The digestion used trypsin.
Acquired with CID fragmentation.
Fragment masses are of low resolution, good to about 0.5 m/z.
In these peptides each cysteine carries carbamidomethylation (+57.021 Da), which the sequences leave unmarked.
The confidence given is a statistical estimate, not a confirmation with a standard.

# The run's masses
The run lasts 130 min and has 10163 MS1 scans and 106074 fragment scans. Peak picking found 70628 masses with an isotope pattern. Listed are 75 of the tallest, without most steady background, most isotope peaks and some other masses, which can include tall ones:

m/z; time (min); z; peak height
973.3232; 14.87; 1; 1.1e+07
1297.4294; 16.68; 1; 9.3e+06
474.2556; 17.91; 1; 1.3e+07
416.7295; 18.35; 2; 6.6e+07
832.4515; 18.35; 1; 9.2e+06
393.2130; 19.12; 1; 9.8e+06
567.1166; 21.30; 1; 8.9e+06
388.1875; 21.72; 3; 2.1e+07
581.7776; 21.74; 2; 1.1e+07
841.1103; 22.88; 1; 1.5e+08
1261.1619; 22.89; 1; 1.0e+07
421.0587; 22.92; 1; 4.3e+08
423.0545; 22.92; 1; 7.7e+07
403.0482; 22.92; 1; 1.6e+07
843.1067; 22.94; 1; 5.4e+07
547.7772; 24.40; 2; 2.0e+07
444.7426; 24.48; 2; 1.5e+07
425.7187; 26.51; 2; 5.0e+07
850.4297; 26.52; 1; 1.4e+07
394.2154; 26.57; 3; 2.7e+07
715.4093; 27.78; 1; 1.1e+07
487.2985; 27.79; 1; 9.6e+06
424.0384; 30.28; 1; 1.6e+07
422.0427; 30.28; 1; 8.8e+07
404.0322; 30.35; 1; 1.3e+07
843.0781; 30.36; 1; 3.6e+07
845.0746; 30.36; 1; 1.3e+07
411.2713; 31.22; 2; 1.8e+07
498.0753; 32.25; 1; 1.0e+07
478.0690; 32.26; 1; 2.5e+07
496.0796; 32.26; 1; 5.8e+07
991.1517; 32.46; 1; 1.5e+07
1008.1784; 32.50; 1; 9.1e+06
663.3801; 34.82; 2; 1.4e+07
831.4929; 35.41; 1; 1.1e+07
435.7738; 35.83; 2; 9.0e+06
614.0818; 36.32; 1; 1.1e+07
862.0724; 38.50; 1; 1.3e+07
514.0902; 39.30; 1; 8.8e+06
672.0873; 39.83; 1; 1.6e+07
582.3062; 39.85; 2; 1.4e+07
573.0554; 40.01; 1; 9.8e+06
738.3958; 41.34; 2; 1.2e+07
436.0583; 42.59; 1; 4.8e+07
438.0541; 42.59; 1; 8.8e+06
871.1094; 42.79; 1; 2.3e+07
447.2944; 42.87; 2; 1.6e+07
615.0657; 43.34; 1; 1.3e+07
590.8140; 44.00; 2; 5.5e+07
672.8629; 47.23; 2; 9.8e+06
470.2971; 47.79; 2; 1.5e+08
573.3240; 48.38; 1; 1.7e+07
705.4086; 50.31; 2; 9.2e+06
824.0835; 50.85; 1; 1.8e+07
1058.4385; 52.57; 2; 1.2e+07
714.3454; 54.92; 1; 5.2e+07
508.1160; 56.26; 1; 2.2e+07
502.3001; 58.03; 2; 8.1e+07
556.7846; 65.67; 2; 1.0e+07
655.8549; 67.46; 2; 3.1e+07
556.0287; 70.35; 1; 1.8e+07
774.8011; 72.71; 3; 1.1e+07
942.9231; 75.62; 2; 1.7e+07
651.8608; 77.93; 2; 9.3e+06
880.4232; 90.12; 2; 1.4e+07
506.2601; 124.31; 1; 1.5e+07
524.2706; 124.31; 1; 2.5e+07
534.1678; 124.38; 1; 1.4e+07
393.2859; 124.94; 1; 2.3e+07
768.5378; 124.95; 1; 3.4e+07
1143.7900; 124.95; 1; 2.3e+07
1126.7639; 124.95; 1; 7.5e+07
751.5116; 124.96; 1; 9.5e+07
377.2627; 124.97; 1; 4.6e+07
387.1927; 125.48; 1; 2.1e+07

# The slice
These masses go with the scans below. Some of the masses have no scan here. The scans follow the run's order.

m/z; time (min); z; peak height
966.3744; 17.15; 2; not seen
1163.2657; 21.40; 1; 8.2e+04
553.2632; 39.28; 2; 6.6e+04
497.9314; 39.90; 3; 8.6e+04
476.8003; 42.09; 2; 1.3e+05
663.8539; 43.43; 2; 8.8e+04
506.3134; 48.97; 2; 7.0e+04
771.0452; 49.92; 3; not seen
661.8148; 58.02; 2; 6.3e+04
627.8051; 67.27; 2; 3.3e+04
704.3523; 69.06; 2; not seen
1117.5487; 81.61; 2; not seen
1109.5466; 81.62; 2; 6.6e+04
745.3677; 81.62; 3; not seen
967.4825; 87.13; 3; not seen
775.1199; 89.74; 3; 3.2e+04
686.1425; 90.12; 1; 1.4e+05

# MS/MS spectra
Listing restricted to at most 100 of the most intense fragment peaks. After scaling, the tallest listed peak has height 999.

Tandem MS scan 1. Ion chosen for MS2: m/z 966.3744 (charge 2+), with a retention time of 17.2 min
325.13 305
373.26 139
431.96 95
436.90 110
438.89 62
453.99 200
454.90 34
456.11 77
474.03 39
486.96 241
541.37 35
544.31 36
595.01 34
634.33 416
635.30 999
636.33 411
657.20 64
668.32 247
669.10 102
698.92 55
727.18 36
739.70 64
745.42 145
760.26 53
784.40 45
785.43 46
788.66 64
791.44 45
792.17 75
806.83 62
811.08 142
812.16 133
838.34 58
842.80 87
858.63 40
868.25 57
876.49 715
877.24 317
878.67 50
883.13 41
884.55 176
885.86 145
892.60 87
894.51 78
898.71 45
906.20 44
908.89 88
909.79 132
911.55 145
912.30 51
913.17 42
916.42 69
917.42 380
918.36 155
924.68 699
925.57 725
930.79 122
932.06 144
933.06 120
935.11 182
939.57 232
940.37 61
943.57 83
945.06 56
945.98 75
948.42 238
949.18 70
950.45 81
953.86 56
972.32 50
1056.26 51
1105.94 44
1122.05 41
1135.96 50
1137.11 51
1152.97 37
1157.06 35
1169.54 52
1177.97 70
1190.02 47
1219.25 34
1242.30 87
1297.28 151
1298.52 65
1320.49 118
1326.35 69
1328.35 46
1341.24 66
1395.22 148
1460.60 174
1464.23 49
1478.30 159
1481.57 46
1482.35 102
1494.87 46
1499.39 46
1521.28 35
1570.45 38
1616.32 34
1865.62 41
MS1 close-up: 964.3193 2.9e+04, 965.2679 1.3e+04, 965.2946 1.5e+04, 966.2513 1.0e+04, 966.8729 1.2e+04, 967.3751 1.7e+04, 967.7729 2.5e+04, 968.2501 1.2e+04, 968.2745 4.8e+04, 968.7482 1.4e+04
First choice: none found

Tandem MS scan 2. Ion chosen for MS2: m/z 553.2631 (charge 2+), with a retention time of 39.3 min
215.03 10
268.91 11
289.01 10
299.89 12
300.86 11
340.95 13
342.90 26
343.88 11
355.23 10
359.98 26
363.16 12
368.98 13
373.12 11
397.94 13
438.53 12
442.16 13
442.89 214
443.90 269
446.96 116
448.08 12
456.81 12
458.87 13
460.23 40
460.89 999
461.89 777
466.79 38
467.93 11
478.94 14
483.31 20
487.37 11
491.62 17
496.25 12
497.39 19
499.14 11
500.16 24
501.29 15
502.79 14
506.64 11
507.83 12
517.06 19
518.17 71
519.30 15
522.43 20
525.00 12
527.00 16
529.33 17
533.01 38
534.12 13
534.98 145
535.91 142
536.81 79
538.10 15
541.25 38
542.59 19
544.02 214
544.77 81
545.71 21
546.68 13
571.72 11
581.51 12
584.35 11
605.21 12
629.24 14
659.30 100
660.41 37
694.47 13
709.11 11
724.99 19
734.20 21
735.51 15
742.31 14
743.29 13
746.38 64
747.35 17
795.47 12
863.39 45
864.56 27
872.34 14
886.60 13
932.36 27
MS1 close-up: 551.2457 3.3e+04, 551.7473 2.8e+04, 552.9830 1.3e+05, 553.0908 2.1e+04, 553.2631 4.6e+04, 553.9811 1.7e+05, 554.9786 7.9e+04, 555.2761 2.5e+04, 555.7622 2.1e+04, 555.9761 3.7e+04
First choice: (ac)-MDASPTGAVSK
How sure: fairly high, 90%
Peaks accounted for:
ion	m/z
b(3)	359.98
b(4)	446.96
b(4) isotope	448.08
y(5)	460.89
y(10)++	466.79
y(7)	659.30
y(7) isotope	660.41
y(8)	746.38
y(8) isotope	747.35
y(10)	932.36

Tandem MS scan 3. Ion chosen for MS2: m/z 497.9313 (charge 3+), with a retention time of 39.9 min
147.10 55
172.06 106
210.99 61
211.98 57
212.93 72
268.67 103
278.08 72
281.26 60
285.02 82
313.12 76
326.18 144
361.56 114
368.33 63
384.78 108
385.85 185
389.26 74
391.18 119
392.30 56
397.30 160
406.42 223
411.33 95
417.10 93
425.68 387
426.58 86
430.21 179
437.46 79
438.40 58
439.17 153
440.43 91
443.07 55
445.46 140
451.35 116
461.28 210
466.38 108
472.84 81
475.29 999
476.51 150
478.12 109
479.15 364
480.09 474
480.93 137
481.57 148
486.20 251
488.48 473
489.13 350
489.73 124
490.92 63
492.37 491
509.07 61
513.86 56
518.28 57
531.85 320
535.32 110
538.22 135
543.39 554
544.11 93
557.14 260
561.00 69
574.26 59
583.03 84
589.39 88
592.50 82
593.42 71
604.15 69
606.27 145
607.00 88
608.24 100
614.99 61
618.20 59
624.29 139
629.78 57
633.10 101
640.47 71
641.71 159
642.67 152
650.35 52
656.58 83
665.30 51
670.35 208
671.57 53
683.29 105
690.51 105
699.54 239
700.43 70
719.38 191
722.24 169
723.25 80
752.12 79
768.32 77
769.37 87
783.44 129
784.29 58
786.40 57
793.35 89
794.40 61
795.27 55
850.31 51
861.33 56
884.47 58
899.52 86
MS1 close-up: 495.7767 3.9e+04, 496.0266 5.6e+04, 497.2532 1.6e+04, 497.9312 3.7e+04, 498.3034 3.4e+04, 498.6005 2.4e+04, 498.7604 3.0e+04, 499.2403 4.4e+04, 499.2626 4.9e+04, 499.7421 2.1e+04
First choice: HENLVEAGVIDPAK
How sure: high, 99%
Peaks accounted for:
ion	m/z
y(1)	147.10
y(8)++	385.85
b(7)++	397.30
b(8)++	425.68
y(4)	430.21
b(9)++	475.29
prec-H2O+++	492.37
b(10)++	531.85
y(5)	543.39
b(11)++	589.39
y(7)	699.54
y(7) isotope	700.43
b(7)	793.35
y(9)	899.52

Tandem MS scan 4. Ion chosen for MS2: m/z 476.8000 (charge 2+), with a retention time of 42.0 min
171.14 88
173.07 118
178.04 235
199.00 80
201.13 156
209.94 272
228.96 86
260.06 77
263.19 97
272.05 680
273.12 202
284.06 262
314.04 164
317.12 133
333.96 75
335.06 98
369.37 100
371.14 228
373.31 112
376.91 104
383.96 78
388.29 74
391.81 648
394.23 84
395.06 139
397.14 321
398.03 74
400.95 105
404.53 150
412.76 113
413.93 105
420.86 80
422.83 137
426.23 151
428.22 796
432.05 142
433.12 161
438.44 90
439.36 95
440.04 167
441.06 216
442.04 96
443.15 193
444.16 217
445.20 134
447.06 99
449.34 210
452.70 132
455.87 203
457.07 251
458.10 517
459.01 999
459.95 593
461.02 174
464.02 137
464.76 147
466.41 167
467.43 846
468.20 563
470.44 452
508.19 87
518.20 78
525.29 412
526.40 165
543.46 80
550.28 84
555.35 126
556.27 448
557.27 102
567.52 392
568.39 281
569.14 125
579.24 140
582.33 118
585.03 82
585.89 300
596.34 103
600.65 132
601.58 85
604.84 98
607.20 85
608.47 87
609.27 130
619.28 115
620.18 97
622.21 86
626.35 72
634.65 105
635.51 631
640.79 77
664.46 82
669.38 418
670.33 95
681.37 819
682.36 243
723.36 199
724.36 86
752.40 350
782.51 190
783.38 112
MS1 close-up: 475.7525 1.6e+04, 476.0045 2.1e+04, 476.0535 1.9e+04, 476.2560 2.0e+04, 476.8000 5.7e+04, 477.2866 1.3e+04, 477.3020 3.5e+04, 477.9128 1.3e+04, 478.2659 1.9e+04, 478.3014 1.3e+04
First choice: AVLLQGVPR
How sure: high, 99%
Peaks accounted for:
ion	m/z
b(2)	171.14
y(2)	272.05
b(3)	284.06
y(3)	371.14
y(7)++	391.81
b(4)	397.14
b(4) isotope	398.03
y(4)	428.22
prec-H2O++	467.43
b(5)	525.29
b(5) isotope	526.40
y(5)	556.27
y(5) isotope	557.27
b(6)	582.33
y(6)	669.38
y(6) isotope	670.33
b(7)	681.37
b(7) isotope	682.36
y(7)	782.51
y(7) isotope	783.38

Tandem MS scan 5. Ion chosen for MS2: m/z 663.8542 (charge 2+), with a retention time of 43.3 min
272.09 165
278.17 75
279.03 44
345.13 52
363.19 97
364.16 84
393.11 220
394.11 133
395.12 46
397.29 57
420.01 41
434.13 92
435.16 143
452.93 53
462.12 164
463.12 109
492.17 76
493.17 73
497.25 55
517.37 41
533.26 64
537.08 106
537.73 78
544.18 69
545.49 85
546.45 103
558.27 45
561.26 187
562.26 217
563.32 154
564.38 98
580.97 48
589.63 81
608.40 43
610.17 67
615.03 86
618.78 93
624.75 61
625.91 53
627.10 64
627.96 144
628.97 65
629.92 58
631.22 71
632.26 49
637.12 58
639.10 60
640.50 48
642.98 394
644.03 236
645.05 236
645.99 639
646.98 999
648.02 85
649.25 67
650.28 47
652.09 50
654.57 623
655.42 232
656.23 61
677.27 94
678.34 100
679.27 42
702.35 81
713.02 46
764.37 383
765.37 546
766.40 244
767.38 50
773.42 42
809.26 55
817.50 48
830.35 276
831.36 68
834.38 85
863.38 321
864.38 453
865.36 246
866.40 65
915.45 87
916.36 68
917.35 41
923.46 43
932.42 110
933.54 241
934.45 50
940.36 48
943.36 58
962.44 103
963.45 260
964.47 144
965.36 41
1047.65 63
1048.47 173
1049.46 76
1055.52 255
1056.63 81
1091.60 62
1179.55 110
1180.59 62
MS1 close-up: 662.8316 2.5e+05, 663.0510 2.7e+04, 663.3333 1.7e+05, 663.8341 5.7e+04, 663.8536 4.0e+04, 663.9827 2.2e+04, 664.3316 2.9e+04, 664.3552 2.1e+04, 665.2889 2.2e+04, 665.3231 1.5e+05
First choice: VVANLGASDIDPR
How sure: fairly high, 90%
Peaks accounted for:
ion	m/z
y(2)	272.09
b(5)	497.25
b(7)-NH3	608.40
prec-H2O++	654.57
y(6)	702.35
y(7)	773.42
y(8)	830.35
y(8) isotope	831.36
b(10)-NH3	923.46
b(10)	940.36
y(9)	943.36
b(11)	1055.52
b(11) isotope	1056.63

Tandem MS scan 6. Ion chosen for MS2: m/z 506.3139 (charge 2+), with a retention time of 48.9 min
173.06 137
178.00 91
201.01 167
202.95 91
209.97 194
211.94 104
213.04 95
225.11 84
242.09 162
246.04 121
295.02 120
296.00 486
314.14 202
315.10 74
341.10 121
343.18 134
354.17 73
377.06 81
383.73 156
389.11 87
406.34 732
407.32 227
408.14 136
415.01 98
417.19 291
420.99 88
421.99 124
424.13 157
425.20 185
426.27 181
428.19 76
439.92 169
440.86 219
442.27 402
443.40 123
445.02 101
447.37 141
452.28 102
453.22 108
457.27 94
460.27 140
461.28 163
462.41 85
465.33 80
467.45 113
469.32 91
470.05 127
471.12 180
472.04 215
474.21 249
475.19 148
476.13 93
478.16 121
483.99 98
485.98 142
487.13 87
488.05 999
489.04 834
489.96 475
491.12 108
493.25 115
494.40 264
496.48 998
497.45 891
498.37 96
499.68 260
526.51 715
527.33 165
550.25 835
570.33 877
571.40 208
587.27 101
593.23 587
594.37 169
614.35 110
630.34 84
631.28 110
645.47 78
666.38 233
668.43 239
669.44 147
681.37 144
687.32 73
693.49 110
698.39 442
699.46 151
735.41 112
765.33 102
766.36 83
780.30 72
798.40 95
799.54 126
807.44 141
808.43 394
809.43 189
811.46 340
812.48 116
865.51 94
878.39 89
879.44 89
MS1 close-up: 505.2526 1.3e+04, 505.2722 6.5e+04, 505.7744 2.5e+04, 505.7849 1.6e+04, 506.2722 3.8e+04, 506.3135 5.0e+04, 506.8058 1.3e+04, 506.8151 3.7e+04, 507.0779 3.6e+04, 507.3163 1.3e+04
First choice: TVIQAGVVPK
How sure: fairly high, 90%
Also possible: TVIQAGVPVK [very low, 5%]
Fragments explained for the leading candidate:
ion	m/z
a(2)	173.06
b(2)	201.01
b(3)	314.14
y(3)	343.18
y(8)++	406.34
b(4)-NH3 or y(4)-NH3	425.20
y(4) or b(4)	442.27
y(6)	570.33
y(6) isotope	571.40
y(7)-NH3	681.37
y(7)	698.39
y(7) isotope	699.46
y(8)	811.46
y(8) isotope	812.48
b(9)	865.51

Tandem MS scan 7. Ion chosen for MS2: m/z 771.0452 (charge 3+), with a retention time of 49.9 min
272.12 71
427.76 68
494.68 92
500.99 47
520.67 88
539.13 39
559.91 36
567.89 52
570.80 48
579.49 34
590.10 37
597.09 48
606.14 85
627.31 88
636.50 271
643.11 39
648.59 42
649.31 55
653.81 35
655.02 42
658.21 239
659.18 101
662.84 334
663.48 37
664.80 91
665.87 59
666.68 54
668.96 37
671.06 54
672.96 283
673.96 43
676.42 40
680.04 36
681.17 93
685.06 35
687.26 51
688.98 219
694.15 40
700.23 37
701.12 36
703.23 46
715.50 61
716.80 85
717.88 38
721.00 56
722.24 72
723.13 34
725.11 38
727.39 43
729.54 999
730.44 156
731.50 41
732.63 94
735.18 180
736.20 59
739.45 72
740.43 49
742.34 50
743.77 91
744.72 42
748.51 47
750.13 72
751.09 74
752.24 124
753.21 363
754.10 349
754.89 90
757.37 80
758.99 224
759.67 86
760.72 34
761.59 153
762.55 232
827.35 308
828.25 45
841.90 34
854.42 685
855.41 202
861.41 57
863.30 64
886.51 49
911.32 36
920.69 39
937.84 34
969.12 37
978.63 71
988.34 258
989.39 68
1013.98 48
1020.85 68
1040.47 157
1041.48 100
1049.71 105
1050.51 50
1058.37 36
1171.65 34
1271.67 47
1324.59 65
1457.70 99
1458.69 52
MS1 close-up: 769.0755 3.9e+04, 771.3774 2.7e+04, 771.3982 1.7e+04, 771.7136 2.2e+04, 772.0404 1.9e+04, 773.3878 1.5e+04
First choice: NVAAGDKEPEFLGEPVPADEAR
How sure: high, 99%
Peaks accounted for:
ion	m/z
y(10)++	520.67
b(12)-H2O++	627.31
b(12)++	636.50
y(6)	658.21
y(6) isotope	659.18
b(13)++	664.80
y(13)++	715.50
b(14)++	729.54
y(7)-H2O	739.45
y(7)	757.37
b(16)++	827.35
y(8)	854.42
y(8) isotope	855.41
b(19)++	969.12
y(18)++	978.63
y(19)++	1013.98
y(10)	1040.47
y(10) isotope	1041.48
y(20)++	1049.71
b(12)	1271.67
b(14)	1457.70
b(14) isotope	1458.69

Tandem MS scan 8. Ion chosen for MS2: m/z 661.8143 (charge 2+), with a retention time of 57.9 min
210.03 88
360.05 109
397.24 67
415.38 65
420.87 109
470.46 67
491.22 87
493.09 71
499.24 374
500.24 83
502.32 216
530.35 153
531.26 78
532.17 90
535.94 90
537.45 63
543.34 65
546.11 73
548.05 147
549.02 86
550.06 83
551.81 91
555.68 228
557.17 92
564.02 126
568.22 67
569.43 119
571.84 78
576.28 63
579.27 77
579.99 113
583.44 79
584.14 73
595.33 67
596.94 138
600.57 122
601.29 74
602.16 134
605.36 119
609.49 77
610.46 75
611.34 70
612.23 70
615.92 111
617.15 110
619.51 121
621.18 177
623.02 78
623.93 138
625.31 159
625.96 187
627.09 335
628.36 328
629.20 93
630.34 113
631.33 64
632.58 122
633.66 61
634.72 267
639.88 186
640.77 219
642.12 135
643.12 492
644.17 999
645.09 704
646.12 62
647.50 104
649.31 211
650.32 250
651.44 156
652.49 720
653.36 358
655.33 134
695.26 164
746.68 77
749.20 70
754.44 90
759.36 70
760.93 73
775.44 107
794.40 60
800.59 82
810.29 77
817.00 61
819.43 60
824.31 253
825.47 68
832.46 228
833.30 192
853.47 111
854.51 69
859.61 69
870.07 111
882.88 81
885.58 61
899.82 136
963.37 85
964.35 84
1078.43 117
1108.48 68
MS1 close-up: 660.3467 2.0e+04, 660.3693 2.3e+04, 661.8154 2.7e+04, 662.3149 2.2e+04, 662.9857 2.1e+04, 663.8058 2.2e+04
First choice: MLDMGFEPQVR
How sure: fairly high, 85%
Peaks accounted for:
ion	m/z
b(3)	360.05
b(4)	491.22
y(4)	499.24
y(4) isotope	500.24
y(5)	628.36
y(5) isotope	629.20
prec-H2O++	652.49
b(6)	695.26
y(6)	775.44
b(7)	824.31
b(7) isotope	825.47
y(7)	832.46
y(8)	963.37
y(9)	1078.43

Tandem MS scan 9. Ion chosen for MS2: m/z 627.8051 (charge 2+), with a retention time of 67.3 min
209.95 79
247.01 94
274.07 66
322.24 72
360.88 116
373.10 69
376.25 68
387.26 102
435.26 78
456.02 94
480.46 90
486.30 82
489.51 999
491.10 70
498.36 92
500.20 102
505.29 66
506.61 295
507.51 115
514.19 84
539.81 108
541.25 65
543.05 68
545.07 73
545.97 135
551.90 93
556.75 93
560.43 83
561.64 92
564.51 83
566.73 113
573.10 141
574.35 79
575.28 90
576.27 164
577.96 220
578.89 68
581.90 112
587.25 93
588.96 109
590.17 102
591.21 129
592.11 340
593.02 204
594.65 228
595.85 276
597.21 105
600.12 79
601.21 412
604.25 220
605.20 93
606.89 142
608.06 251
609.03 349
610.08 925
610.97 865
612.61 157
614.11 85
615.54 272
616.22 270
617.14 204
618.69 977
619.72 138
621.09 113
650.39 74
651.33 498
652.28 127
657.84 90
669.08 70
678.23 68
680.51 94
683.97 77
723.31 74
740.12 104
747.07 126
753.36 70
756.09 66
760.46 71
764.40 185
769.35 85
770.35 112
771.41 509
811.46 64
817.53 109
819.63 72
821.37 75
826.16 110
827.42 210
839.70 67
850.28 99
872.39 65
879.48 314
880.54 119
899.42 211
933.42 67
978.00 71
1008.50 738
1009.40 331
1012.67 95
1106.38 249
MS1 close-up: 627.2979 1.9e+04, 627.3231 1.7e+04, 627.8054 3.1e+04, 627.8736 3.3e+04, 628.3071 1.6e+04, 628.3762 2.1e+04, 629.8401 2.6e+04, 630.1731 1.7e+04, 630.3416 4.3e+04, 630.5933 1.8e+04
First choice: VM(ox)EDISEIFR
How sure: high, 99%
Peaks accounted for:
ion	m/z
b(2)	247.01
y(2)	322.24
b(3)	376.25
y(3)	435.26
b(4)	491.10
y(4)	564.51
b(5)	604.25
b(5) isotope	605.20
prec-H2O++	618.69
y(5)	651.33
y(5) isotope	652.28
y(6)	764.40
y(7)	879.48
y(7) isotope	880.54
b(8)	933.42
y(8)	1008.50
y(8) isotope	1009.40

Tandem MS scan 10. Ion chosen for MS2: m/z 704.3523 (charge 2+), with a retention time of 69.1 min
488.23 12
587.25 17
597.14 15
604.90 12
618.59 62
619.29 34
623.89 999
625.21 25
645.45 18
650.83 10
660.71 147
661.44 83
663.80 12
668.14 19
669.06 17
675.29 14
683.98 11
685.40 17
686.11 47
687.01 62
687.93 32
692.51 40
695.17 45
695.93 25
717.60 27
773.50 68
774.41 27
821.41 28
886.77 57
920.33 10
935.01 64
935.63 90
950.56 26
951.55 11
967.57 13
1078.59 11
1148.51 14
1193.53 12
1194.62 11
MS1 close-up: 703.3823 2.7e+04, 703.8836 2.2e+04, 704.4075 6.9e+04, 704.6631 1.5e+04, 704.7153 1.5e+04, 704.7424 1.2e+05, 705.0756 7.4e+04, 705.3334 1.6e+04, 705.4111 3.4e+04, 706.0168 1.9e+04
First choice: DVDGAESFVEVLK
How sure: fairly high, 90%
Peaks accounted for:
ion	m/z
y(8)	950.56
y(8) isotope	951.55

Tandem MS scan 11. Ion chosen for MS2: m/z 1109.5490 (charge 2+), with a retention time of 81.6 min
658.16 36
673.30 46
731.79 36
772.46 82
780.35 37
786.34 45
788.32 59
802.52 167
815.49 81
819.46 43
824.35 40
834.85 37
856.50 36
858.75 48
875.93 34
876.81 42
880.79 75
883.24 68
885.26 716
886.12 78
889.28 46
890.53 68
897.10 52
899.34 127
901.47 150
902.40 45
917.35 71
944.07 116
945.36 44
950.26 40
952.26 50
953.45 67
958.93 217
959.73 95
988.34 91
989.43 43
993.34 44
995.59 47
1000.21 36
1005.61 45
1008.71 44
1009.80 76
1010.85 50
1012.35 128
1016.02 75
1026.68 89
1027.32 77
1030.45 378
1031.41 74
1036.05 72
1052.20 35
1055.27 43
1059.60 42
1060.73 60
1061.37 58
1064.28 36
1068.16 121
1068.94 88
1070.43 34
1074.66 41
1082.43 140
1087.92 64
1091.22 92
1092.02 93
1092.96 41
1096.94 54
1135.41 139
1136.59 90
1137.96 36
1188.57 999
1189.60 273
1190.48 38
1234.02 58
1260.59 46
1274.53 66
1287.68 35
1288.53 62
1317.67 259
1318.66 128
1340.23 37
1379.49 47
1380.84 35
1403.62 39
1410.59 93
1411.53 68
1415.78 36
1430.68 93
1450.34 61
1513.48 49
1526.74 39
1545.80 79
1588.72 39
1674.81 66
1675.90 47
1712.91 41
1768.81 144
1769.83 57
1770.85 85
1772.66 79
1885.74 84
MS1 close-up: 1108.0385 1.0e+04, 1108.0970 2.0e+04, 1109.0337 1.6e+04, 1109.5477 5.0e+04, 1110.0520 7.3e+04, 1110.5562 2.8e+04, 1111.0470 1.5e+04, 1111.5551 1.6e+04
First choice: VEAMIEDLEPFEGQALLDAK
How sure: high, 99%
Peaks accounted for:
ion	m/z
b(6)	673.30
b(7)	788.32
y(8)	815.49
b(8)-H2O	883.24
b(8)	901.47
b(8) isotope	902.40
b(9)-H2O	1012.35
b(9)	1030.45
b(9) isotope	1031.41
y(11)	1188.57
y(11) isotope	1189.60
b(11)	1274.53
y(12)	1317.67
y(12) isotope	1318.66
b(12)	1403.62
y(13)	1430.68
y(14)	1545.80
b(14)	1588.72
y(15)	1674.81
y(15) isotope	1675.90
y(16)-NH3	1770.85
b(16)	1772.66
b(17)	1885.74

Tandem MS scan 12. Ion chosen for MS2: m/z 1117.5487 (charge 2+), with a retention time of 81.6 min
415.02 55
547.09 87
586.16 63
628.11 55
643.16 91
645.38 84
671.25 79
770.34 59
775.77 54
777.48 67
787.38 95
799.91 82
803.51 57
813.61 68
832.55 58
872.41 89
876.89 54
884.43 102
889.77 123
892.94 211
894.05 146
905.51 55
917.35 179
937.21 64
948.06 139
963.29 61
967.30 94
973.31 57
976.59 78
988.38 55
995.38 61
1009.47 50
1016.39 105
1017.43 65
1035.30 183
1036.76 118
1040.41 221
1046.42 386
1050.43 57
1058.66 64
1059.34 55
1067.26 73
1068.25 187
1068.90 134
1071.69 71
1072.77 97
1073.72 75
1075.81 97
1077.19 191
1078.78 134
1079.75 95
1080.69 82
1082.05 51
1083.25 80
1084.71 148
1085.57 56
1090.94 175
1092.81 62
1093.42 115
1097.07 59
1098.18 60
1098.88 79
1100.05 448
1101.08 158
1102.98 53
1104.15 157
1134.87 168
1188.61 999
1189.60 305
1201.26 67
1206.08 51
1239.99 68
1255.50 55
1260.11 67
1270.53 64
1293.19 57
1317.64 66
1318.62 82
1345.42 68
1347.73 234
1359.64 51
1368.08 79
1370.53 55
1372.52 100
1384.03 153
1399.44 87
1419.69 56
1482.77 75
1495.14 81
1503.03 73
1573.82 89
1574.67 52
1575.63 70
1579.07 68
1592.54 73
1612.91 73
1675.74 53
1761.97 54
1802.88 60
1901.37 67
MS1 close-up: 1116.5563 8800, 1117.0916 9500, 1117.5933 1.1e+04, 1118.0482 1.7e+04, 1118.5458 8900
Relative to scan 11, the neutral mass is about 16.00 Da heavier. The peaks in common include scan 11's y(11) and y(12). Shifted by that mass: scan 11's b(8) to 917.35, b(9) to 1046.42, b(12) to 1419.69.
First choice: VEAM(ox)IEDLEPFEGQALLDAK
How sure: fairly high, 90%
Peaks accounted for:
ion	m/z
b(6)-H2O	671.25
b(8)	917.35
b(9)	1046.42
y(19)++	1068.25
y(11)	1188.61
y(11) isotope	1189.60
y(12)	1317.64
b(12)	1419.69
b(15)	1675.74

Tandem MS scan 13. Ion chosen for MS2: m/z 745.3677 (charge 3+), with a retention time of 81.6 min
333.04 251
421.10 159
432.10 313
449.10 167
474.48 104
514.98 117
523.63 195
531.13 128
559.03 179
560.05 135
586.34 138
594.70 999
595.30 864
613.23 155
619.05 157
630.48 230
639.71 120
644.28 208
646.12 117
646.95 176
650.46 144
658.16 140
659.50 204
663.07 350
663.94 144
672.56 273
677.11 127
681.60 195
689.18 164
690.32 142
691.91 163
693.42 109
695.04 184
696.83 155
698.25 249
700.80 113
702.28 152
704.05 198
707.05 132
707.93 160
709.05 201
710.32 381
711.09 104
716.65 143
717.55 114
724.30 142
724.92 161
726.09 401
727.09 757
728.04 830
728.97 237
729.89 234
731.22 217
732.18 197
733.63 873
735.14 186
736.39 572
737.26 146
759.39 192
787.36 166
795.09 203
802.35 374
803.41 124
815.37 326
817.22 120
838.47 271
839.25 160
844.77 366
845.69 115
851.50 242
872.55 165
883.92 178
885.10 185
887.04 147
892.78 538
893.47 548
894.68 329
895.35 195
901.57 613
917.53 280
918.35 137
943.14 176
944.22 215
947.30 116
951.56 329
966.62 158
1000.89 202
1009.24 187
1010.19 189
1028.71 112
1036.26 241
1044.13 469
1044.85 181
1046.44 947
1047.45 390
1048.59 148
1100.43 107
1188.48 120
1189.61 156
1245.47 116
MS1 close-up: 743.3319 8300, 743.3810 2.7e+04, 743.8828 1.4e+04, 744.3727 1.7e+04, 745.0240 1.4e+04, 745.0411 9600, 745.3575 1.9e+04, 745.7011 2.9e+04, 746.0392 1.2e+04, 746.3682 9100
Relative to scan 11, this peptide measures about 16.00 Da heavier. Recurring here: that scan's y(8) and y(11). Shifted by that mass: scan 11's b(6) to 689.18, b(9) to 1046.44.
First choice: VEAM(ox)IEDLEPFEGQALLDAK
How sure: high, 99%
Peaks accounted for:
ion	m/z
y(3)	333.04
y(11)++	594.70
y(6)	630.48
y(12)++	659.50
b(6)	689.18
b(12)++	710.32
y(8)	815.37
b(17)++	951.56
b(18)++	1009.24
b(9)	1046.44
b(9) isotope	1047.45
y(11)	1188.48

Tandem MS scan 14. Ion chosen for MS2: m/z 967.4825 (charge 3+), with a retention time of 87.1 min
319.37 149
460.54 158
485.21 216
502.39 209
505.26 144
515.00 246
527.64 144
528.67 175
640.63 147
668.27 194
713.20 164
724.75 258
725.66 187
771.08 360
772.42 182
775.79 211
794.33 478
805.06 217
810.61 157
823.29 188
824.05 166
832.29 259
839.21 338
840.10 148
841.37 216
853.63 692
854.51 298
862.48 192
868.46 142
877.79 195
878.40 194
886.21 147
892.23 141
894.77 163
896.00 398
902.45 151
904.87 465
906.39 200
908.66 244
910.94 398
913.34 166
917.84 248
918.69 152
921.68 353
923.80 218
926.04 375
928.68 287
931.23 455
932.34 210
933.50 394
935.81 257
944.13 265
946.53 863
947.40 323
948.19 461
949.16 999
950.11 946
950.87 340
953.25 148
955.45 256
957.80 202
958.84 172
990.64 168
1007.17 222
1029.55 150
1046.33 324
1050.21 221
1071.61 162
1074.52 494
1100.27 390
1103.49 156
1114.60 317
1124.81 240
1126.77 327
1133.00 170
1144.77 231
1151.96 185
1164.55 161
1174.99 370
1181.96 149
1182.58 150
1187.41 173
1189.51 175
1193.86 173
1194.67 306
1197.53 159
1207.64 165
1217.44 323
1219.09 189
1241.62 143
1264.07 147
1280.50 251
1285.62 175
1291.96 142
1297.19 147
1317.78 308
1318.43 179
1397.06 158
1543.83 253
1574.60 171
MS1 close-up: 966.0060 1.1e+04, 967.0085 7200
First choice: NFEGIDKELFSPFTSLQPLVVACCK isolated at M+1
How sure: medium, 75%
Peaks accounted for:
ion	m/z
y(5)++	319.37
y(14)++	810.61
b(16)++	913.34
b(8)	933.50
y(8)	946.53
y(8) isotope	947.40
b(9)-NH3	1029.55
b(9)	1046.33
y(9)	1074.52
b(21)++	1181.96
b(22)++	1217.44
b(11)	1280.50
b(23)++	1297.19

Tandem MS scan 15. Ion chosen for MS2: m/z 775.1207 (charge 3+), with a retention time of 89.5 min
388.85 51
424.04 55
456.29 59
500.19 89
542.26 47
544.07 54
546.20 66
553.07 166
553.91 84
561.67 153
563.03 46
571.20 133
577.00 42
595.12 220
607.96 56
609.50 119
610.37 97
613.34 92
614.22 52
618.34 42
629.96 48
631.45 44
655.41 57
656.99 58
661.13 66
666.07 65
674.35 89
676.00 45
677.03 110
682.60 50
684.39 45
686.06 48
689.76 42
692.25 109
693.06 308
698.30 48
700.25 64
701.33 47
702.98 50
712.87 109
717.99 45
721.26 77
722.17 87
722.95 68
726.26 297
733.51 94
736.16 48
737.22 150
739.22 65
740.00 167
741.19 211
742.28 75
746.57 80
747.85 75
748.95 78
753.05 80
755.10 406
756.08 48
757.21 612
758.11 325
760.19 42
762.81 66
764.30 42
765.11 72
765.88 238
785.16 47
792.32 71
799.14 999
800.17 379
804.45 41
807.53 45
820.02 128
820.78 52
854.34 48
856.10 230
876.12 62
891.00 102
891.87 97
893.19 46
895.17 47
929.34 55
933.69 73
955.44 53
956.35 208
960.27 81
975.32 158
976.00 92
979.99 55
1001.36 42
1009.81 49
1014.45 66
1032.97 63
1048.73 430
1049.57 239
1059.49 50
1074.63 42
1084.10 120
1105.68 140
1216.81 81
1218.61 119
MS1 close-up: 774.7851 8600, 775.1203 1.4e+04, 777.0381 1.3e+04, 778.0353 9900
First choice: LIGEEAIPAVLPQVVDLLAHPK isolated at M+1
How sure: very low, 30%
Peaks accounted for:
ion	m/z
b(5)	542.26
b(6)	613.34
b(7)	726.26
y(21)+++	737.22
b(15)++	765.88
y(15)++	799.14
y(17)++	891.00
y(20)++	1048.73
y(11)	1216.81

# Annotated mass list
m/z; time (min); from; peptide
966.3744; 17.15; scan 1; not assigned
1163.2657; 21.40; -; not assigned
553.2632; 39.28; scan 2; (ac)-MDASPTGAVSK
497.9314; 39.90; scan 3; HENLVEAGVIDPAK
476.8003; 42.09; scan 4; AVLLQGVPR
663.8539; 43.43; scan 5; VVANLGASDIDPR
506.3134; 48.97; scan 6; TVIQAGVVPK
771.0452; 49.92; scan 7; NVAAGDKEPEFLGEPVPADEAR
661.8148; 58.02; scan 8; MLDMGFEPQVR
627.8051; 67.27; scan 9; VM(ox)EDISEIFR
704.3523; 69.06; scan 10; DVDGAESFVEVLK
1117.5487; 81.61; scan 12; VEAM(ox)IEDLEPFEGQALLDAK
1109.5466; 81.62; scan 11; VEAMIEDLEPFEGQALLDAK
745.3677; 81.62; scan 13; VEAM(ox)IEDLEPFEGQALLDAK
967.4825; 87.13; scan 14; NFEGIDKELFSPFTSLQPLVVACCK isolated at M+1 (uncertain)
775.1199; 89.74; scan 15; LIGEEAIPAVLPQVVDLLAHPK isolated at M+1 (only a guess)
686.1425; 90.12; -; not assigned